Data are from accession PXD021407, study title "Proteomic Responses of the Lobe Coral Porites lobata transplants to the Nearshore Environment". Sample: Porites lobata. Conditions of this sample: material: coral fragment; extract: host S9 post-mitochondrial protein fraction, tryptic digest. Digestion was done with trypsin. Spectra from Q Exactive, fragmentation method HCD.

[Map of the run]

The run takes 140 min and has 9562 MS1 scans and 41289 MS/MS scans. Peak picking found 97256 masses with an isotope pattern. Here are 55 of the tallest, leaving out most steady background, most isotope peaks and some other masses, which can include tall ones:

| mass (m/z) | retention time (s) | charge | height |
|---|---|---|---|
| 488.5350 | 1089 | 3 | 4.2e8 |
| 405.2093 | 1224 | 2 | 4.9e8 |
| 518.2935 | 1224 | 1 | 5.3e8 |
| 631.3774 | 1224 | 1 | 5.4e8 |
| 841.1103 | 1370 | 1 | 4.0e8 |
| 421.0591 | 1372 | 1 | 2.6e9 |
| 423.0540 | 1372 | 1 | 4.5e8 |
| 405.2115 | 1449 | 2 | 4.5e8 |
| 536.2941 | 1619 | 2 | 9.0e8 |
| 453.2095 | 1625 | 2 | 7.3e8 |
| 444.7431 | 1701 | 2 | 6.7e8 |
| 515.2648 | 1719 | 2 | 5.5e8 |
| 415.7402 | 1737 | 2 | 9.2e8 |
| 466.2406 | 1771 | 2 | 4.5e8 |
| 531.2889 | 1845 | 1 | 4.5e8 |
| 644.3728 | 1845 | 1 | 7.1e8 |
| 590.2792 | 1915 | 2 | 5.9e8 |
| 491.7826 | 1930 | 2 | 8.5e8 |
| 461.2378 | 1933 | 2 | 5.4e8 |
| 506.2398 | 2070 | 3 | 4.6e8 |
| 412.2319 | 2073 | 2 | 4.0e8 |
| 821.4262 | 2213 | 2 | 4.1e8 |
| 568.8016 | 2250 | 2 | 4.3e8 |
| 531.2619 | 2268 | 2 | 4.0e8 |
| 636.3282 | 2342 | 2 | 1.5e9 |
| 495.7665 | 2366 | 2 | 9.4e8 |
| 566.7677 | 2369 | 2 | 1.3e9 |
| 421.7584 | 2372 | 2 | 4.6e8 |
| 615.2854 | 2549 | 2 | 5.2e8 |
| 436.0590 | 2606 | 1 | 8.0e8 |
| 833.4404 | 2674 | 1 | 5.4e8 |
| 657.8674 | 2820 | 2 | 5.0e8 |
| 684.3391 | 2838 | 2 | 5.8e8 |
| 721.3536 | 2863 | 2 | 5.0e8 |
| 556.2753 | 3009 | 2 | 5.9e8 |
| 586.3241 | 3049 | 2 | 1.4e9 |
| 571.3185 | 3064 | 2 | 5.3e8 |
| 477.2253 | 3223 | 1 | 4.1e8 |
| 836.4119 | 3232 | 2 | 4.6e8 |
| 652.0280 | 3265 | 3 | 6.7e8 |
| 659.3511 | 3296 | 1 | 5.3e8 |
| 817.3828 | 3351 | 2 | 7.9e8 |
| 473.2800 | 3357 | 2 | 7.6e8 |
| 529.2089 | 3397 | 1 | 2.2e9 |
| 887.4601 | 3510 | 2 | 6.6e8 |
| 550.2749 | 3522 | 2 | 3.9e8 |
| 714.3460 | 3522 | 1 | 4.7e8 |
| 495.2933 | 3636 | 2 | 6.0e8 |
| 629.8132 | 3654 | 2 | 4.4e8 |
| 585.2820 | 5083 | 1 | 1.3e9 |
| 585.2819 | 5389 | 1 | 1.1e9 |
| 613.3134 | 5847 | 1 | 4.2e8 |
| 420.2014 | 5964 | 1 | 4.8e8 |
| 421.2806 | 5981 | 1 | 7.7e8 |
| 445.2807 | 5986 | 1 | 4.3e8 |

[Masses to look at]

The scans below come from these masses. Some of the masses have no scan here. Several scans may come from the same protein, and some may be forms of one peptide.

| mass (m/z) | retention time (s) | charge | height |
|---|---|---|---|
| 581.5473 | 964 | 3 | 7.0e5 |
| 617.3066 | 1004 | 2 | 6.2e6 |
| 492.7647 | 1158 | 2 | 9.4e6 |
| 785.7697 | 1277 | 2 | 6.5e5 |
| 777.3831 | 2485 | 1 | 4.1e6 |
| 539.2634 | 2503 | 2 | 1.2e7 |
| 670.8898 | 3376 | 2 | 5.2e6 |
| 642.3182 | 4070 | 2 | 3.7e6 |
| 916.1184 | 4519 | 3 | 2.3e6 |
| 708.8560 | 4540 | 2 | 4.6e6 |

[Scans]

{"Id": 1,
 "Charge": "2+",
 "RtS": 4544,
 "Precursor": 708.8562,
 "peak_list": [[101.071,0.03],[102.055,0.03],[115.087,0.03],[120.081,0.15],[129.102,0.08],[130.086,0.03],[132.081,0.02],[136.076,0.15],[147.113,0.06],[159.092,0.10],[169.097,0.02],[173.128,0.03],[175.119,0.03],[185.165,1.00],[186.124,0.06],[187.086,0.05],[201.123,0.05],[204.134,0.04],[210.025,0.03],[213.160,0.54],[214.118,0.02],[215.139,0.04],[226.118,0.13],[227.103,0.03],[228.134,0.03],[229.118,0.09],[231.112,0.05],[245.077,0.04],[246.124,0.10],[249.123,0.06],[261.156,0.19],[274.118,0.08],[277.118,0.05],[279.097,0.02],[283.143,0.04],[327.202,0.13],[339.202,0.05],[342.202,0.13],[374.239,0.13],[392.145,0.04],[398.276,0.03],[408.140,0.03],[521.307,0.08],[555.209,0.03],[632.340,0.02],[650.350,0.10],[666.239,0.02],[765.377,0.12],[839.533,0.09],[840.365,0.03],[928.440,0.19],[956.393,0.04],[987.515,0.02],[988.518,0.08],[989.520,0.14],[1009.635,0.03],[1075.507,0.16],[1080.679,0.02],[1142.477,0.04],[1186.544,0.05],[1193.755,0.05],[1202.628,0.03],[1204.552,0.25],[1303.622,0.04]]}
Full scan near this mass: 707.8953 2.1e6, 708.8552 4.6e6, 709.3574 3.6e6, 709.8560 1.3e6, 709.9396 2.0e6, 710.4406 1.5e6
What each peak is: immonium E at 102.06, immonium F at 120.08, y1-H2O+ at 129.10, y1-NH3+ at 130.09, immonium Y at 136.08, y1+ at 147.11, a2+ at 185.17, y2-H2O+ at 186.12, int(VE-CO) at 201.12, y2+ at 204.13, b2+ at 213.16, int(LGG) at 228.13, int(VE) at 229.12, int(DE) at 245.08, int(EF-CO) at 249.12, y3+ at 261.16, int(EF) at 277.12, int(YD) at 279.10, b3+ at 342.20, y4+ at 374.24, int(DEF) at 392.15, int(YDE) at 408.14, y5+ at 521.31, int(EFYD) at 555.21, y6-H2O+ at 632.34, y6+ at 650.35, y7+ at 765.38, y8+ at 928.44, y9+ at 1075.51, y10-H2O+ at 1186.54, y10+ at 1204.55, y11+ at 1303.62
Possible peptides: {"IVEFYDEFLGGK": "99%"}
Protein: CAP N-terminal domain-containing protein (PLOB_00022104, A0ABN8NKZ2)

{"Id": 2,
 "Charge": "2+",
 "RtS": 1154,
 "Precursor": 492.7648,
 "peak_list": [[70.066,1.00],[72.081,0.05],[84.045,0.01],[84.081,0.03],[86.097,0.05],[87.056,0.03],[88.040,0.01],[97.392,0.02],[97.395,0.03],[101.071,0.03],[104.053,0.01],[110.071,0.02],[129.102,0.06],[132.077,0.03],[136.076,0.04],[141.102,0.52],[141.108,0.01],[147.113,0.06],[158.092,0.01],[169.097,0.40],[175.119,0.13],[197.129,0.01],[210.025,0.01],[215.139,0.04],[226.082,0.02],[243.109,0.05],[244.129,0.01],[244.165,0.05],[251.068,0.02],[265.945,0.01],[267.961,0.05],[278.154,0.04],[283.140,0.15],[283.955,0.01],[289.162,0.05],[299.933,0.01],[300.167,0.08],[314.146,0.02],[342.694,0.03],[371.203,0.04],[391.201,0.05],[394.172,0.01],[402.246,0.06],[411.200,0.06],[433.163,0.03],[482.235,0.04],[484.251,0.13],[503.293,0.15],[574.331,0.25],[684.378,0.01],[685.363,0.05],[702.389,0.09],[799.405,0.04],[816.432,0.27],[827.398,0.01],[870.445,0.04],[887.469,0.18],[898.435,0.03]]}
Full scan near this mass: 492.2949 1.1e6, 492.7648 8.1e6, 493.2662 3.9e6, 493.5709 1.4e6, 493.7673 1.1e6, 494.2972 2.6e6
What each peak is: immonium P at 70.07, immonium Q-NH3 at 84.05, immonium L/I at 86.10, immonium N at 87.06, immonium Q at 101.07, a2+ at 141.10, y1-NH3+ at 158.09, b2+ at 169.10, y1+ at 175.12, int(TL-H2O) at 197.13, int(TL) at 215.14, int(NQ) at 243.11, b3+ at 283.14, y2+ at 289.16, int(ANQ) at 314.15, y6-H2O++ at 342.69, b4-NH3+ at 394.17, y3+ at 402.25, b4+ at 411.20, b5+ at 482.24, parent-NH3++ at 484.25, y4+ at 503.29, y5+ at 574.33, y6-H2O+ at 684.38, y6-NH3+ at 685.36, y6+ at 702.39, y7-NH3+ at 799.41, y7+ at 816.43, y8-NH3+ at 870.45, y8+ at 887.47
Possible peptides: {"PANQATLNR": "99%"}
Protein: CAP N-terminal domain-containing protein (PLOB_00022104, A0ABN8NKZ2)

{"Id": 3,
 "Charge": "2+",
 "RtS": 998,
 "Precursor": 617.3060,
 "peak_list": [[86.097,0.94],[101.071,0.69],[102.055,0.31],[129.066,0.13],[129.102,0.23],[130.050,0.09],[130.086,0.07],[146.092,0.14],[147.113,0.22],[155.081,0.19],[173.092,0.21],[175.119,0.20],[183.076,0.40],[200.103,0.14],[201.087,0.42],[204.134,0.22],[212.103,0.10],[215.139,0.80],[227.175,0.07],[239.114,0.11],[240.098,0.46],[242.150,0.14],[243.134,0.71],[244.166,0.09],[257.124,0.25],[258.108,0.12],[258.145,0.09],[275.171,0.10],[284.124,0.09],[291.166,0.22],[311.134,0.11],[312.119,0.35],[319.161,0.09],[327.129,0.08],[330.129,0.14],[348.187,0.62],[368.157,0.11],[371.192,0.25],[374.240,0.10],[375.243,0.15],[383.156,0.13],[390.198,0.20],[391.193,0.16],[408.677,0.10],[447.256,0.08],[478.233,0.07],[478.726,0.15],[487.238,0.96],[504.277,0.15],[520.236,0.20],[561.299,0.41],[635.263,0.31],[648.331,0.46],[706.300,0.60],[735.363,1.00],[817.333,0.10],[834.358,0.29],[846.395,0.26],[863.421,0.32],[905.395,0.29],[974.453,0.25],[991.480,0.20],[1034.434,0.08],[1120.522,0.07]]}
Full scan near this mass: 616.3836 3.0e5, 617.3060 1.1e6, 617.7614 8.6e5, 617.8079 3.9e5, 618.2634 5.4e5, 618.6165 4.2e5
What each peak is: immonium L/I at 86.10, immonium Q at 101.07, immonium E at 102.06, y1-H2O+ at 129.10, y1-NH3+ at 130.09, y1+ at 147.11, y2+ at 204.13, a2+ at 215.14, int(EQ-H2O) at 240.10, b2+ at 243.13, int(QQ) at 257.12, int(EQ) at 258.11, y3+ at 291.17, y4+ at 348.19, b3+ at 371.19, y5+ at 447.26, y11-H2O++ at 487.24, y6+ at 504.28, y7+ at 561.30, y8+ at 648.33, y9+ at 735.36, y10-NH3+ at 846.40, y10+ at 863.42, y11-NH3+ at 974.45, y11+ at 991.48, y12+ at 1120.52
Possible peptides: {"IEQQSSGGVGSGK": "99%"}
Protein: CAP N-terminal domain-containing protein (PLOB_00022104, A0ABN8NKZ2)

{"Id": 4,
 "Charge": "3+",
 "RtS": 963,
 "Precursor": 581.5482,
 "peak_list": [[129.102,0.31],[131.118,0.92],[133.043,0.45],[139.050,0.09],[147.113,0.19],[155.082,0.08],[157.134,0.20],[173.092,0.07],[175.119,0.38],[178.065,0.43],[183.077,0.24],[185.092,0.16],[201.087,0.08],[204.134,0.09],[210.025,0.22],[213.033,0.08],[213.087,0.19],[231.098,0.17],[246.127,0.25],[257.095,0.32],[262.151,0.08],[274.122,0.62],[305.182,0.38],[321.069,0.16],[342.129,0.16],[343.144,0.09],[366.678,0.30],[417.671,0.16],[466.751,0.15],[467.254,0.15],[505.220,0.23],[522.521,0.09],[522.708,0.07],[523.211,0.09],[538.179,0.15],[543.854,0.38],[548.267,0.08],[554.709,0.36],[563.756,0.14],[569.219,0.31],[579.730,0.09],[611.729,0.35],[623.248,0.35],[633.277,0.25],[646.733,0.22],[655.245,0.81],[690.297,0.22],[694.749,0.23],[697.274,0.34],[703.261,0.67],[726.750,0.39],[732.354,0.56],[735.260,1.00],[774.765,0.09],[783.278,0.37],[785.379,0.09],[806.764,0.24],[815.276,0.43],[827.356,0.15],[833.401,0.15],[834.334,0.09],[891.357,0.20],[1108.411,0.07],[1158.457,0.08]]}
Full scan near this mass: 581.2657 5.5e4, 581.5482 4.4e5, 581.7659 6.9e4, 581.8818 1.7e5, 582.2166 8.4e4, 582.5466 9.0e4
What each peak is: immonium C(cam) at 133.04, y1+ at 175.12, a2+ at 246.13, y2+ at 262.15, b2+ at 274.12, y6++ at 417.67, y4-CH4SO+ at 505.22, y9-CH4SO++ at 522.71, y9-CH4SO++ iso1 at 523.21, y13+++ at 543.85, y9++ at 554.71, y4+ at 569.22, y10-CH4SO++ at 579.73, y10++ at 611.73, y11-CH4SO++ at 623.25, y5-CH4SO+ at 633.28, y11-NH3++ at 646.73, y11++ at 655.25, y5+ at 697.27, y12-CH4SO++ at 703.26, y12-NH3++ at 726.75, y12++ at 735.26, y13-CH4SO++ at 783.28, y13-NH3++ at 806.76, y13++ at 815.28, y7-CH4SO+ at 827.36, y6+ at 834.33, y7+ at 891.36, y9+ at 1108.41, y10-CH4SO+ at 1158.46
Possible peptides: {"IC[Carbamidomethyl]C[Carbamidomethyl]SNGC[Carbamidomethyl]GHQC[Carbamidomethyl]M[Oxidation]SR": "99%"}
Protein: WAP domain-containing protein (PLOB_00020058, A0ABN8REZ8)

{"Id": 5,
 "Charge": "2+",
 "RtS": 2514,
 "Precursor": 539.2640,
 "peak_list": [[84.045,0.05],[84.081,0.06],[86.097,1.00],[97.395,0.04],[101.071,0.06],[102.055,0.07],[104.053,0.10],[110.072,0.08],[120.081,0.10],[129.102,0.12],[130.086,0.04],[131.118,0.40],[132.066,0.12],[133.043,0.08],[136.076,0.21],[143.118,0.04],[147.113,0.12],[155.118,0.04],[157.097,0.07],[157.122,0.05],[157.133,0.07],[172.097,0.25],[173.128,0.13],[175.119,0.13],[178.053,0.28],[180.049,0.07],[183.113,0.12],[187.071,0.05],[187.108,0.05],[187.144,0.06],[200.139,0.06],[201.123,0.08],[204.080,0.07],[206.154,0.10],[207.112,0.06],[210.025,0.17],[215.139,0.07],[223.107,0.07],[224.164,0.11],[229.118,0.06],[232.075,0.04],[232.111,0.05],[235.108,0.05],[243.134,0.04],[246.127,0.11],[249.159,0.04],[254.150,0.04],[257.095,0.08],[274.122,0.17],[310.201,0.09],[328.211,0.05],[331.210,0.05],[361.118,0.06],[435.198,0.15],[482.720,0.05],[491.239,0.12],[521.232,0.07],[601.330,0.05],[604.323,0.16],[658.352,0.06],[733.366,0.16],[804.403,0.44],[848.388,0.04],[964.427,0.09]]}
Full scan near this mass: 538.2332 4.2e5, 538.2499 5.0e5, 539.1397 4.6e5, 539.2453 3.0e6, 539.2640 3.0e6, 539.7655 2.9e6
What each peak is: immonium E-H2O at 84.05, immonium L/I at 86.10, immonium E at 102.06, immonium C(cam) at 133.04, y1+ at 175.12, y4++ at 246.13, b2+ at 274.12, y3+ at 331.21, int(C[Carbamidomethyl]AE) at 361.12, y8++ at 482.72, y4+ at 491.24, y5+ at 604.32, y6+ at 733.37, y7+ at 804.40, y8+ at 964.43
Possible peptides: {"LC[Carbamidomethyl]AELC[Carbamidomethyl]GVR": "99%"}
Protein: WAP domain-containing protein (PLOB_00020058, A0ABN8REZ8)

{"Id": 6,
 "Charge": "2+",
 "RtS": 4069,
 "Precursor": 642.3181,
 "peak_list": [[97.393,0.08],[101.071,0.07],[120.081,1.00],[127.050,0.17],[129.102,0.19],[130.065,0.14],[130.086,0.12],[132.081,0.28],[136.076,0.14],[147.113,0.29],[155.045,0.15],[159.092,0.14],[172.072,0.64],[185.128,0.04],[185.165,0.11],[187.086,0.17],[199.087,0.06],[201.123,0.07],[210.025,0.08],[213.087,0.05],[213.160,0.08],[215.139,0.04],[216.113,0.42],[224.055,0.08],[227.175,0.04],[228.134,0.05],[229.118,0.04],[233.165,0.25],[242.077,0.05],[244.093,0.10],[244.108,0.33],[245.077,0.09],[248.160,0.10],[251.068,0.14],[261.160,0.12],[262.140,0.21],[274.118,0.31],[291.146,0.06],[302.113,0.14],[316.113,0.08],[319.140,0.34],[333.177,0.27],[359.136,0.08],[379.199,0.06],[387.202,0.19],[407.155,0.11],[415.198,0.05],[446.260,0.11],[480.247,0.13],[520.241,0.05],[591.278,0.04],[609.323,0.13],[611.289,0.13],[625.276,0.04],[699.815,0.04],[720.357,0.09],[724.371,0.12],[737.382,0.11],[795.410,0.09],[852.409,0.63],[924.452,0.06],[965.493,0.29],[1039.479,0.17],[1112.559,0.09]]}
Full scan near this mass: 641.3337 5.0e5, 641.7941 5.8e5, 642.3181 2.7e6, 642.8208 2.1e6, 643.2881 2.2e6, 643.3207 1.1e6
What each peak is: immonium Q at 101.07, immonium F at 120.08, y1-H2O+ at 129.10, y1-NH3+ at 130.09, immonium Y at 136.08, y1+ at 147.11, b2-NH3+ at 155.05, b2+ at 172.07, int(LA) at 185.13, int(LD-CO) at 201.12, int(LD) at 229.12, int(FL-CO) at 233.17, int(DQ) at 244.09, int(FL) at 261.16, y2+ at 262.14, a3+ at 291.15, b3-NH3+ at 302.11, b3+ at 319.14, y3+ at 333.18, int(DQY) at 407.16, b4-NH3+ at 415.20, y4+ at 446.26, int(LDQY) at 520.24, y5+ at 609.32, y6-NH3+ at 720.36, y6+ at 737.38, y7+ at 852.41, y8+ at 965.49, y9+ at 1112.56
Possible peptides: {"GNFLDQYLADK": "99%"}
Protein: DNA/RNA non-specific endonuclease (PLOB_00004703, A0ABN8N6U5)
Likely interfering peptide: GWDEALMTMTK [z=2] - b2+ at 244.11, y2+ at 248.16, b3+ at 359.14, y3+ at 379.20, y4+ at 480.25, y5+ at 611.29, y6+ at 724.37, y7+ at 795.41, y8+ at 924.45, y9+ at 1039.48

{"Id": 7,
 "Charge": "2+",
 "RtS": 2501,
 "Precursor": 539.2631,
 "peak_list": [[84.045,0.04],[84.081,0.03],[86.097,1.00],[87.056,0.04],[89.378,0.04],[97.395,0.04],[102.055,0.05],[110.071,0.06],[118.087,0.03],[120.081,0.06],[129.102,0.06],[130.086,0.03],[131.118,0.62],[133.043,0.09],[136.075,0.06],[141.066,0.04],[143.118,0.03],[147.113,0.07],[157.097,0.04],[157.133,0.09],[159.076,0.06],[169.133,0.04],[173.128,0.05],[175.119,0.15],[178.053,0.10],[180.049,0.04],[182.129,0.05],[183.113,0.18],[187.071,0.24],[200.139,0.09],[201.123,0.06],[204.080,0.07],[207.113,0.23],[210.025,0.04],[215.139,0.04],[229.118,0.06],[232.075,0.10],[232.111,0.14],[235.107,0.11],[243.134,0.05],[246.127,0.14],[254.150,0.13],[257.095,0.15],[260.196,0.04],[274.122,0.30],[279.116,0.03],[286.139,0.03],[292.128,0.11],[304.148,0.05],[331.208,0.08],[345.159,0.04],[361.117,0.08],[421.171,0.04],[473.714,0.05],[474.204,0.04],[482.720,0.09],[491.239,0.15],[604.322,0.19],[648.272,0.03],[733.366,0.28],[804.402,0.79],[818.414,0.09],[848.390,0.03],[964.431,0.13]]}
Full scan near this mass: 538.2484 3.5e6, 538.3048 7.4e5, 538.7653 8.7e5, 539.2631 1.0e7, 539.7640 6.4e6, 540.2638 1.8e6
The same precursor as scan 5 and at about the same time. The peaks in common include scan 5's y1+, y3+, y4+, y5+, y6+, y7+, y8+ and y8++.
What each peak is: immonium E-H2O at 84.05, immonium L/I at 86.10, immonium E at 102.06, int(GV-CO) at 129.10, immonium C(cam) at 133.04, int(GV) at 157.10, y1+ at 175.12, int(C[Carbamidomethyl]A-CO) at 204.08, int(EL-CO) at 215.14, int(C[Carbamidomethyl]A) at 232.08, int(EL) at 243.13, b2+ at 274.12, y3+ at 331.21, b3+ at 345.16, int(C[Carbamidomethyl]AE) at 361.12, y8-H2O++ at 473.71, b4+ at 474.20, y8++ at 482.72, y4+ at 491.24, y5+ at 604.32, y6+ at 733.37, y7+ at 804.40, y8+ at 964.43
Possible peptides: {"LC[Carbamidomethyl]AELC[Carbamidomethyl]GVR": "99%"}
Protein: WAP domain-containing protein (PLOB_00020058, A0ABN8REZ8)

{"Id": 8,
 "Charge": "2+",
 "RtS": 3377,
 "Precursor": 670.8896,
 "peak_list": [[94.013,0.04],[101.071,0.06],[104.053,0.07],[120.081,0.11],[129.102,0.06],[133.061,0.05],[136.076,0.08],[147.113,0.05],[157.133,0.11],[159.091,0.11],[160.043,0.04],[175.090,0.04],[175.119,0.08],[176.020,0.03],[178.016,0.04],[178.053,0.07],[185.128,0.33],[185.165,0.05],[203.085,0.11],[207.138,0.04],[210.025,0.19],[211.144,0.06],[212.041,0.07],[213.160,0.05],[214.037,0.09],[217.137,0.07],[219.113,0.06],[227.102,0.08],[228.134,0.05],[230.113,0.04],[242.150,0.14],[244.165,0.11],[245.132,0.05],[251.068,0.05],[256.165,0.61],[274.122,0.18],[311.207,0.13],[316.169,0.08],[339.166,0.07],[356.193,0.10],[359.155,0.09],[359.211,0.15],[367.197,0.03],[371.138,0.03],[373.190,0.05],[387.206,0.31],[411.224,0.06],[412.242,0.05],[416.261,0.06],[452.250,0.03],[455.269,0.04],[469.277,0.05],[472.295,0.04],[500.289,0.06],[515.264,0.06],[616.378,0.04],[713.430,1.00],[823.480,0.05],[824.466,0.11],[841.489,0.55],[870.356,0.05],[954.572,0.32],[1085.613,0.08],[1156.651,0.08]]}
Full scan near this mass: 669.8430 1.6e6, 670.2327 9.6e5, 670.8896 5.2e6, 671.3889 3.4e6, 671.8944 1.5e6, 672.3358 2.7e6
What each peak is: immonium Q at 101.07, immonium M at 104.05, a2+ at 157.13, int(AM-CO) at 175.09, y1+ at 175.12, b2+ at 185.13, int(AM) at 203.09, int(MI-CO) at 217.14, int(VQ) at 228.13, int(IQ) at 242.15, int(MI) at 245.13, b3+ at 256.17, int(AAM) at 274.12, int(AMI) at 316.17, a4+ at 359.21, int(MIQ) at 373.19, b4+ at 387.21, y7-H2O++ at 412.24, y3+ at 416.26, y8-NH3++ at 469.28, a5+ at 472.30, b5+ at 500.29, y5+ at 616.38, y6+ at 713.43, y7-H2O+ at 823.48, y7-NH3+ at 824.47, y7+ at 841.49, y8+ at 954.57, y9+ at 1085.61, y10+ at 1156.65
Possible peptides: {"IAAMIQPTVQLR": "99%"}
Protein: CAP N-terminal domain-containing protein (PLOB_00022104, A0ABN8NKZ2)

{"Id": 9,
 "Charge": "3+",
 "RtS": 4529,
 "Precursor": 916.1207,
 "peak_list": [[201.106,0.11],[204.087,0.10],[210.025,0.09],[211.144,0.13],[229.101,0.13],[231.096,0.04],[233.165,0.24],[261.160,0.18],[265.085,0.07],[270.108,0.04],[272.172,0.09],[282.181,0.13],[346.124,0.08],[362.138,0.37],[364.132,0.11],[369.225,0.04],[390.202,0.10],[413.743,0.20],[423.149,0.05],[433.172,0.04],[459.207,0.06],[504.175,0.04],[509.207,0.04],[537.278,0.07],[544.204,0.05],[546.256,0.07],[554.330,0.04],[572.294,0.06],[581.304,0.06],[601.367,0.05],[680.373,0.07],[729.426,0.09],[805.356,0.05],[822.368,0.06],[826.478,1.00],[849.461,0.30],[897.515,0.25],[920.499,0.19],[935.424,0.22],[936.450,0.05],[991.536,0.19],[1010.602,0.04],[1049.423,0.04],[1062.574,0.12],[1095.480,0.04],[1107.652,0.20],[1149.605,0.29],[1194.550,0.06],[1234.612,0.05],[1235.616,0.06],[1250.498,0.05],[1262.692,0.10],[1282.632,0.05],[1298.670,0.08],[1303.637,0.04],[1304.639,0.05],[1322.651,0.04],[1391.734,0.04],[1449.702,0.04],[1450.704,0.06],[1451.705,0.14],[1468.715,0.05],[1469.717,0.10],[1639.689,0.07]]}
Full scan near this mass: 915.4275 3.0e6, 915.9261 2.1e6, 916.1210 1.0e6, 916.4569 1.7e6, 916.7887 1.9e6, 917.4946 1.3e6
What each peak is: a2+ at 233.17, b2+ at 261.16, int(PGD) at 270.11, int(PLA) at 282.18, b3+ at 390.20, y9++ at 413.74, int(PGDY) at 433.17, int(C[Carbamidomethyl]VED) at 504.18, int(PGDYI) at 546.26, y12++ at 554.33, y6+ at 601.37, y8+ at 729.43, b7+ at 822.37, y9+ at 826.48, y10+ at 897.52, y11+ at 1010.60, b9+ at 1095.48, y12+ at 1107.65, b10+ at 1194.55, b14+ at 1639.69
Possible peptides: {"FIEPGDYIC[Carbamidomethyl]VEDSNPLAPGAGQGLVK": "90%"}
Protein: Rhamnosyl O-methyltransferase (PLOB_00048024, A0ABN8N352)

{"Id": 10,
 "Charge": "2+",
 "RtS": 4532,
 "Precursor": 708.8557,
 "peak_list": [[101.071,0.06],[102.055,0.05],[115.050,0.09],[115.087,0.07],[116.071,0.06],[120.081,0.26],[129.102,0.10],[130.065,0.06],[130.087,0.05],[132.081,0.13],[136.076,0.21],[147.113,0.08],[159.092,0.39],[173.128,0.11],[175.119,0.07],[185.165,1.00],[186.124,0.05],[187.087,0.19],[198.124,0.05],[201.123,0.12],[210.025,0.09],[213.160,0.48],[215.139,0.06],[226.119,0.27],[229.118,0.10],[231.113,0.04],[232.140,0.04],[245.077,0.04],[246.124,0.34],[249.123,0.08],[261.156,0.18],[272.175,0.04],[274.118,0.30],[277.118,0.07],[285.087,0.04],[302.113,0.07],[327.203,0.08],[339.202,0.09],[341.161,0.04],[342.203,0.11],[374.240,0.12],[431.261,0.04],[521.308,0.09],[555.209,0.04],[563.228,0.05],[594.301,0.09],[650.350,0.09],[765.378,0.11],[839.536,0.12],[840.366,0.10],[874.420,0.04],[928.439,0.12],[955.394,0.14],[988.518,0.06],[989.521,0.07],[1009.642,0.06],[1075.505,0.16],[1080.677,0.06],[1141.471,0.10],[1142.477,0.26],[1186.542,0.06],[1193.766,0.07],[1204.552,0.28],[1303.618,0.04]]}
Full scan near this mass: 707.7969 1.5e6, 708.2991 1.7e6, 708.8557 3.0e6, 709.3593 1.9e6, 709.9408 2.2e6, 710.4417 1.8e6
The same precursor as scan 1 and at about the same time. Recurring here: scan 1's y4+, y5+, y6+, y7+, y8+, y9+, y10+ and y11+.
What each peak is: immonium E at 102.06, int(GG) at 115.05, immonium F at 120.08, y1-H2O+ at 129.10, y1-NH3+ at 130.09, immonium Y at 136.08, y1+ at 147.11, a2+ at 185.17, y2-H2O+ at 186.12, int(VE-CO) at 201.12, b2+ at 213.16, int(VE) at 229.12, int(DE) at 245.08, int(EF-CO) at 249.12, y3+ at 261.16, int(EF) at 277.12, b3+ at 342.20, y4+ at 374.24, y5+ at 521.31, int(EFYD) at 555.21, y6+ at 650.35, y7+ at 765.38, y8+ at 928.44, y9+ at 1075.51, y10-H2O+ at 1186.54, y10+ at 1204.55, y11+ at 1303.62
Possible peptides: {"IVEFYDEFLGGK": "99%"}
Protein: CAP N-terminal domain-containing protein (PLOB_00022104, A0ABN8NKZ2)

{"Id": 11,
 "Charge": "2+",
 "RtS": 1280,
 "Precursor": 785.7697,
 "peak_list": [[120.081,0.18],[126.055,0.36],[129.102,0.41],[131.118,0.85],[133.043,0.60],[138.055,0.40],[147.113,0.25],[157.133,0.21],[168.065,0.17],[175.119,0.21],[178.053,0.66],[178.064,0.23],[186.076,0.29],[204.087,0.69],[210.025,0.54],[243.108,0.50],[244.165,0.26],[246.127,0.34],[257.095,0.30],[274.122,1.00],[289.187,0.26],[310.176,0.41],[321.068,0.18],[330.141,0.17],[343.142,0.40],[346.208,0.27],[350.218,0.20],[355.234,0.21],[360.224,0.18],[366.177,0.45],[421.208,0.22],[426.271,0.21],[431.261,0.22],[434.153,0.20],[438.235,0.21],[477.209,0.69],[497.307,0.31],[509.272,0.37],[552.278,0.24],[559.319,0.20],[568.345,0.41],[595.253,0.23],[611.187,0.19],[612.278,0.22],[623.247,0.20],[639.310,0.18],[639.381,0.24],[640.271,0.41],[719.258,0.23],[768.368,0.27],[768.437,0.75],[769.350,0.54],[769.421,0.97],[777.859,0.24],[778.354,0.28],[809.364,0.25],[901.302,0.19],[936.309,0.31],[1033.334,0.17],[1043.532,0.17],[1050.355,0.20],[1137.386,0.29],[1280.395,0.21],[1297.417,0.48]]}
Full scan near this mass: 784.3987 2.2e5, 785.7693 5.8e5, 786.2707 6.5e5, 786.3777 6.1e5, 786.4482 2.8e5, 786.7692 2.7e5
Compared with scan 4, this peptide measures about 172.10 Da lighter. Shared peaks include that scan's b2+. Moved by the same mass: scan 4's y7+ to 719.26 (y6+ here), y9+ to 936.31 (y8+ here).
What each peak is: immonium C(cam) at 133.04, a2+ at 246.13, b2+ at 274.12, b3+ at 434.15, y6+ at 719.26, y8+ at 936.31, y9-NH3+ at 1033.33, y9+ at 1050.36, y10+ at 1137.39, y11-NH3+ at 1280.40, y11+ at 1297.42
Possible peptides: {"IC[Carbamidomethyl]C[Carbamidomethyl]SNGC[Carbamidomethyl]GHQC[Carbamidomethyl]MS": "90%"}
Protein: WAP domain-containing protein (PLOB_00020058, A0ABN8REZ8)

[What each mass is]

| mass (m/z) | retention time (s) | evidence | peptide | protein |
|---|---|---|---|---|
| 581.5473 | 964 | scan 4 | IC[Carbamidomethyl]C[Carbamidomethyl]SNGC[Carbamidomethyl]GHQC[Carbamidomethyl]M[Oxidation]SR | WAP domain-containing protein (A0ABN8REZ8) |
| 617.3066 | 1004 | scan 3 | IEQQSSGGVGSGK | CAP N-terminal domain-containing protein (A0ABN8NKZ2) |
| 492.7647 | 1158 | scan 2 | PANQATLNR | CAP N-terminal domain-containing protein (A0ABN8NKZ2) |
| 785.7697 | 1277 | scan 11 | IC[Carbamidomethyl]C[Carbamidomethyl]SNGC[Carbamidomethyl]GHQC[Carbamidomethyl]MS | WAP domain-containing protein (A0ABN8REZ8) |
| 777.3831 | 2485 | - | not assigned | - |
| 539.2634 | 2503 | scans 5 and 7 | LC[Carbamidomethyl]AELC[Carbamidomethyl]GVR | WAP domain-containing protein (A0ABN8REZ8) |
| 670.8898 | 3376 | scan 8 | IAAMIQPTVQLR | CAP N-terminal domain-containing protein (A0ABN8NKZ2) |
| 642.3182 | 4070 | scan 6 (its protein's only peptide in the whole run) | GNFLDQYLADK | DNA/RNA non-specific endonuclease (A0ABN8N6U5) (rests on one peptide) |
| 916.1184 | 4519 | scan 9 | FIEPGDYIC[Carbamidomethyl]VEDSNPLAPGAGQGLVK | Rhamnosyl O-methyltransferase (A0ABN8N352) |
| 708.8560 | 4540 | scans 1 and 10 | IVEFYDEFLGGK | CAP N-terminal domain-containing protein (A0ABN8NKZ2) |

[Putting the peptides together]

- Scans 1, 2, 3, 8 and 10: 4 peptides of CAP N-terminal domain-containing protein (PLOB_00022104, A0ABN8NKZ2). These scans cover residues 23-31, 77-101 and 148-159 of its 256 residues.
- Scans 4, 5, 7 and 11: 3 peptides of WAP domain-containing protein (PLOB_00020058, A0ABN8REZ8). These scans cover residues 280-293 and 302-310 of its 334 residues.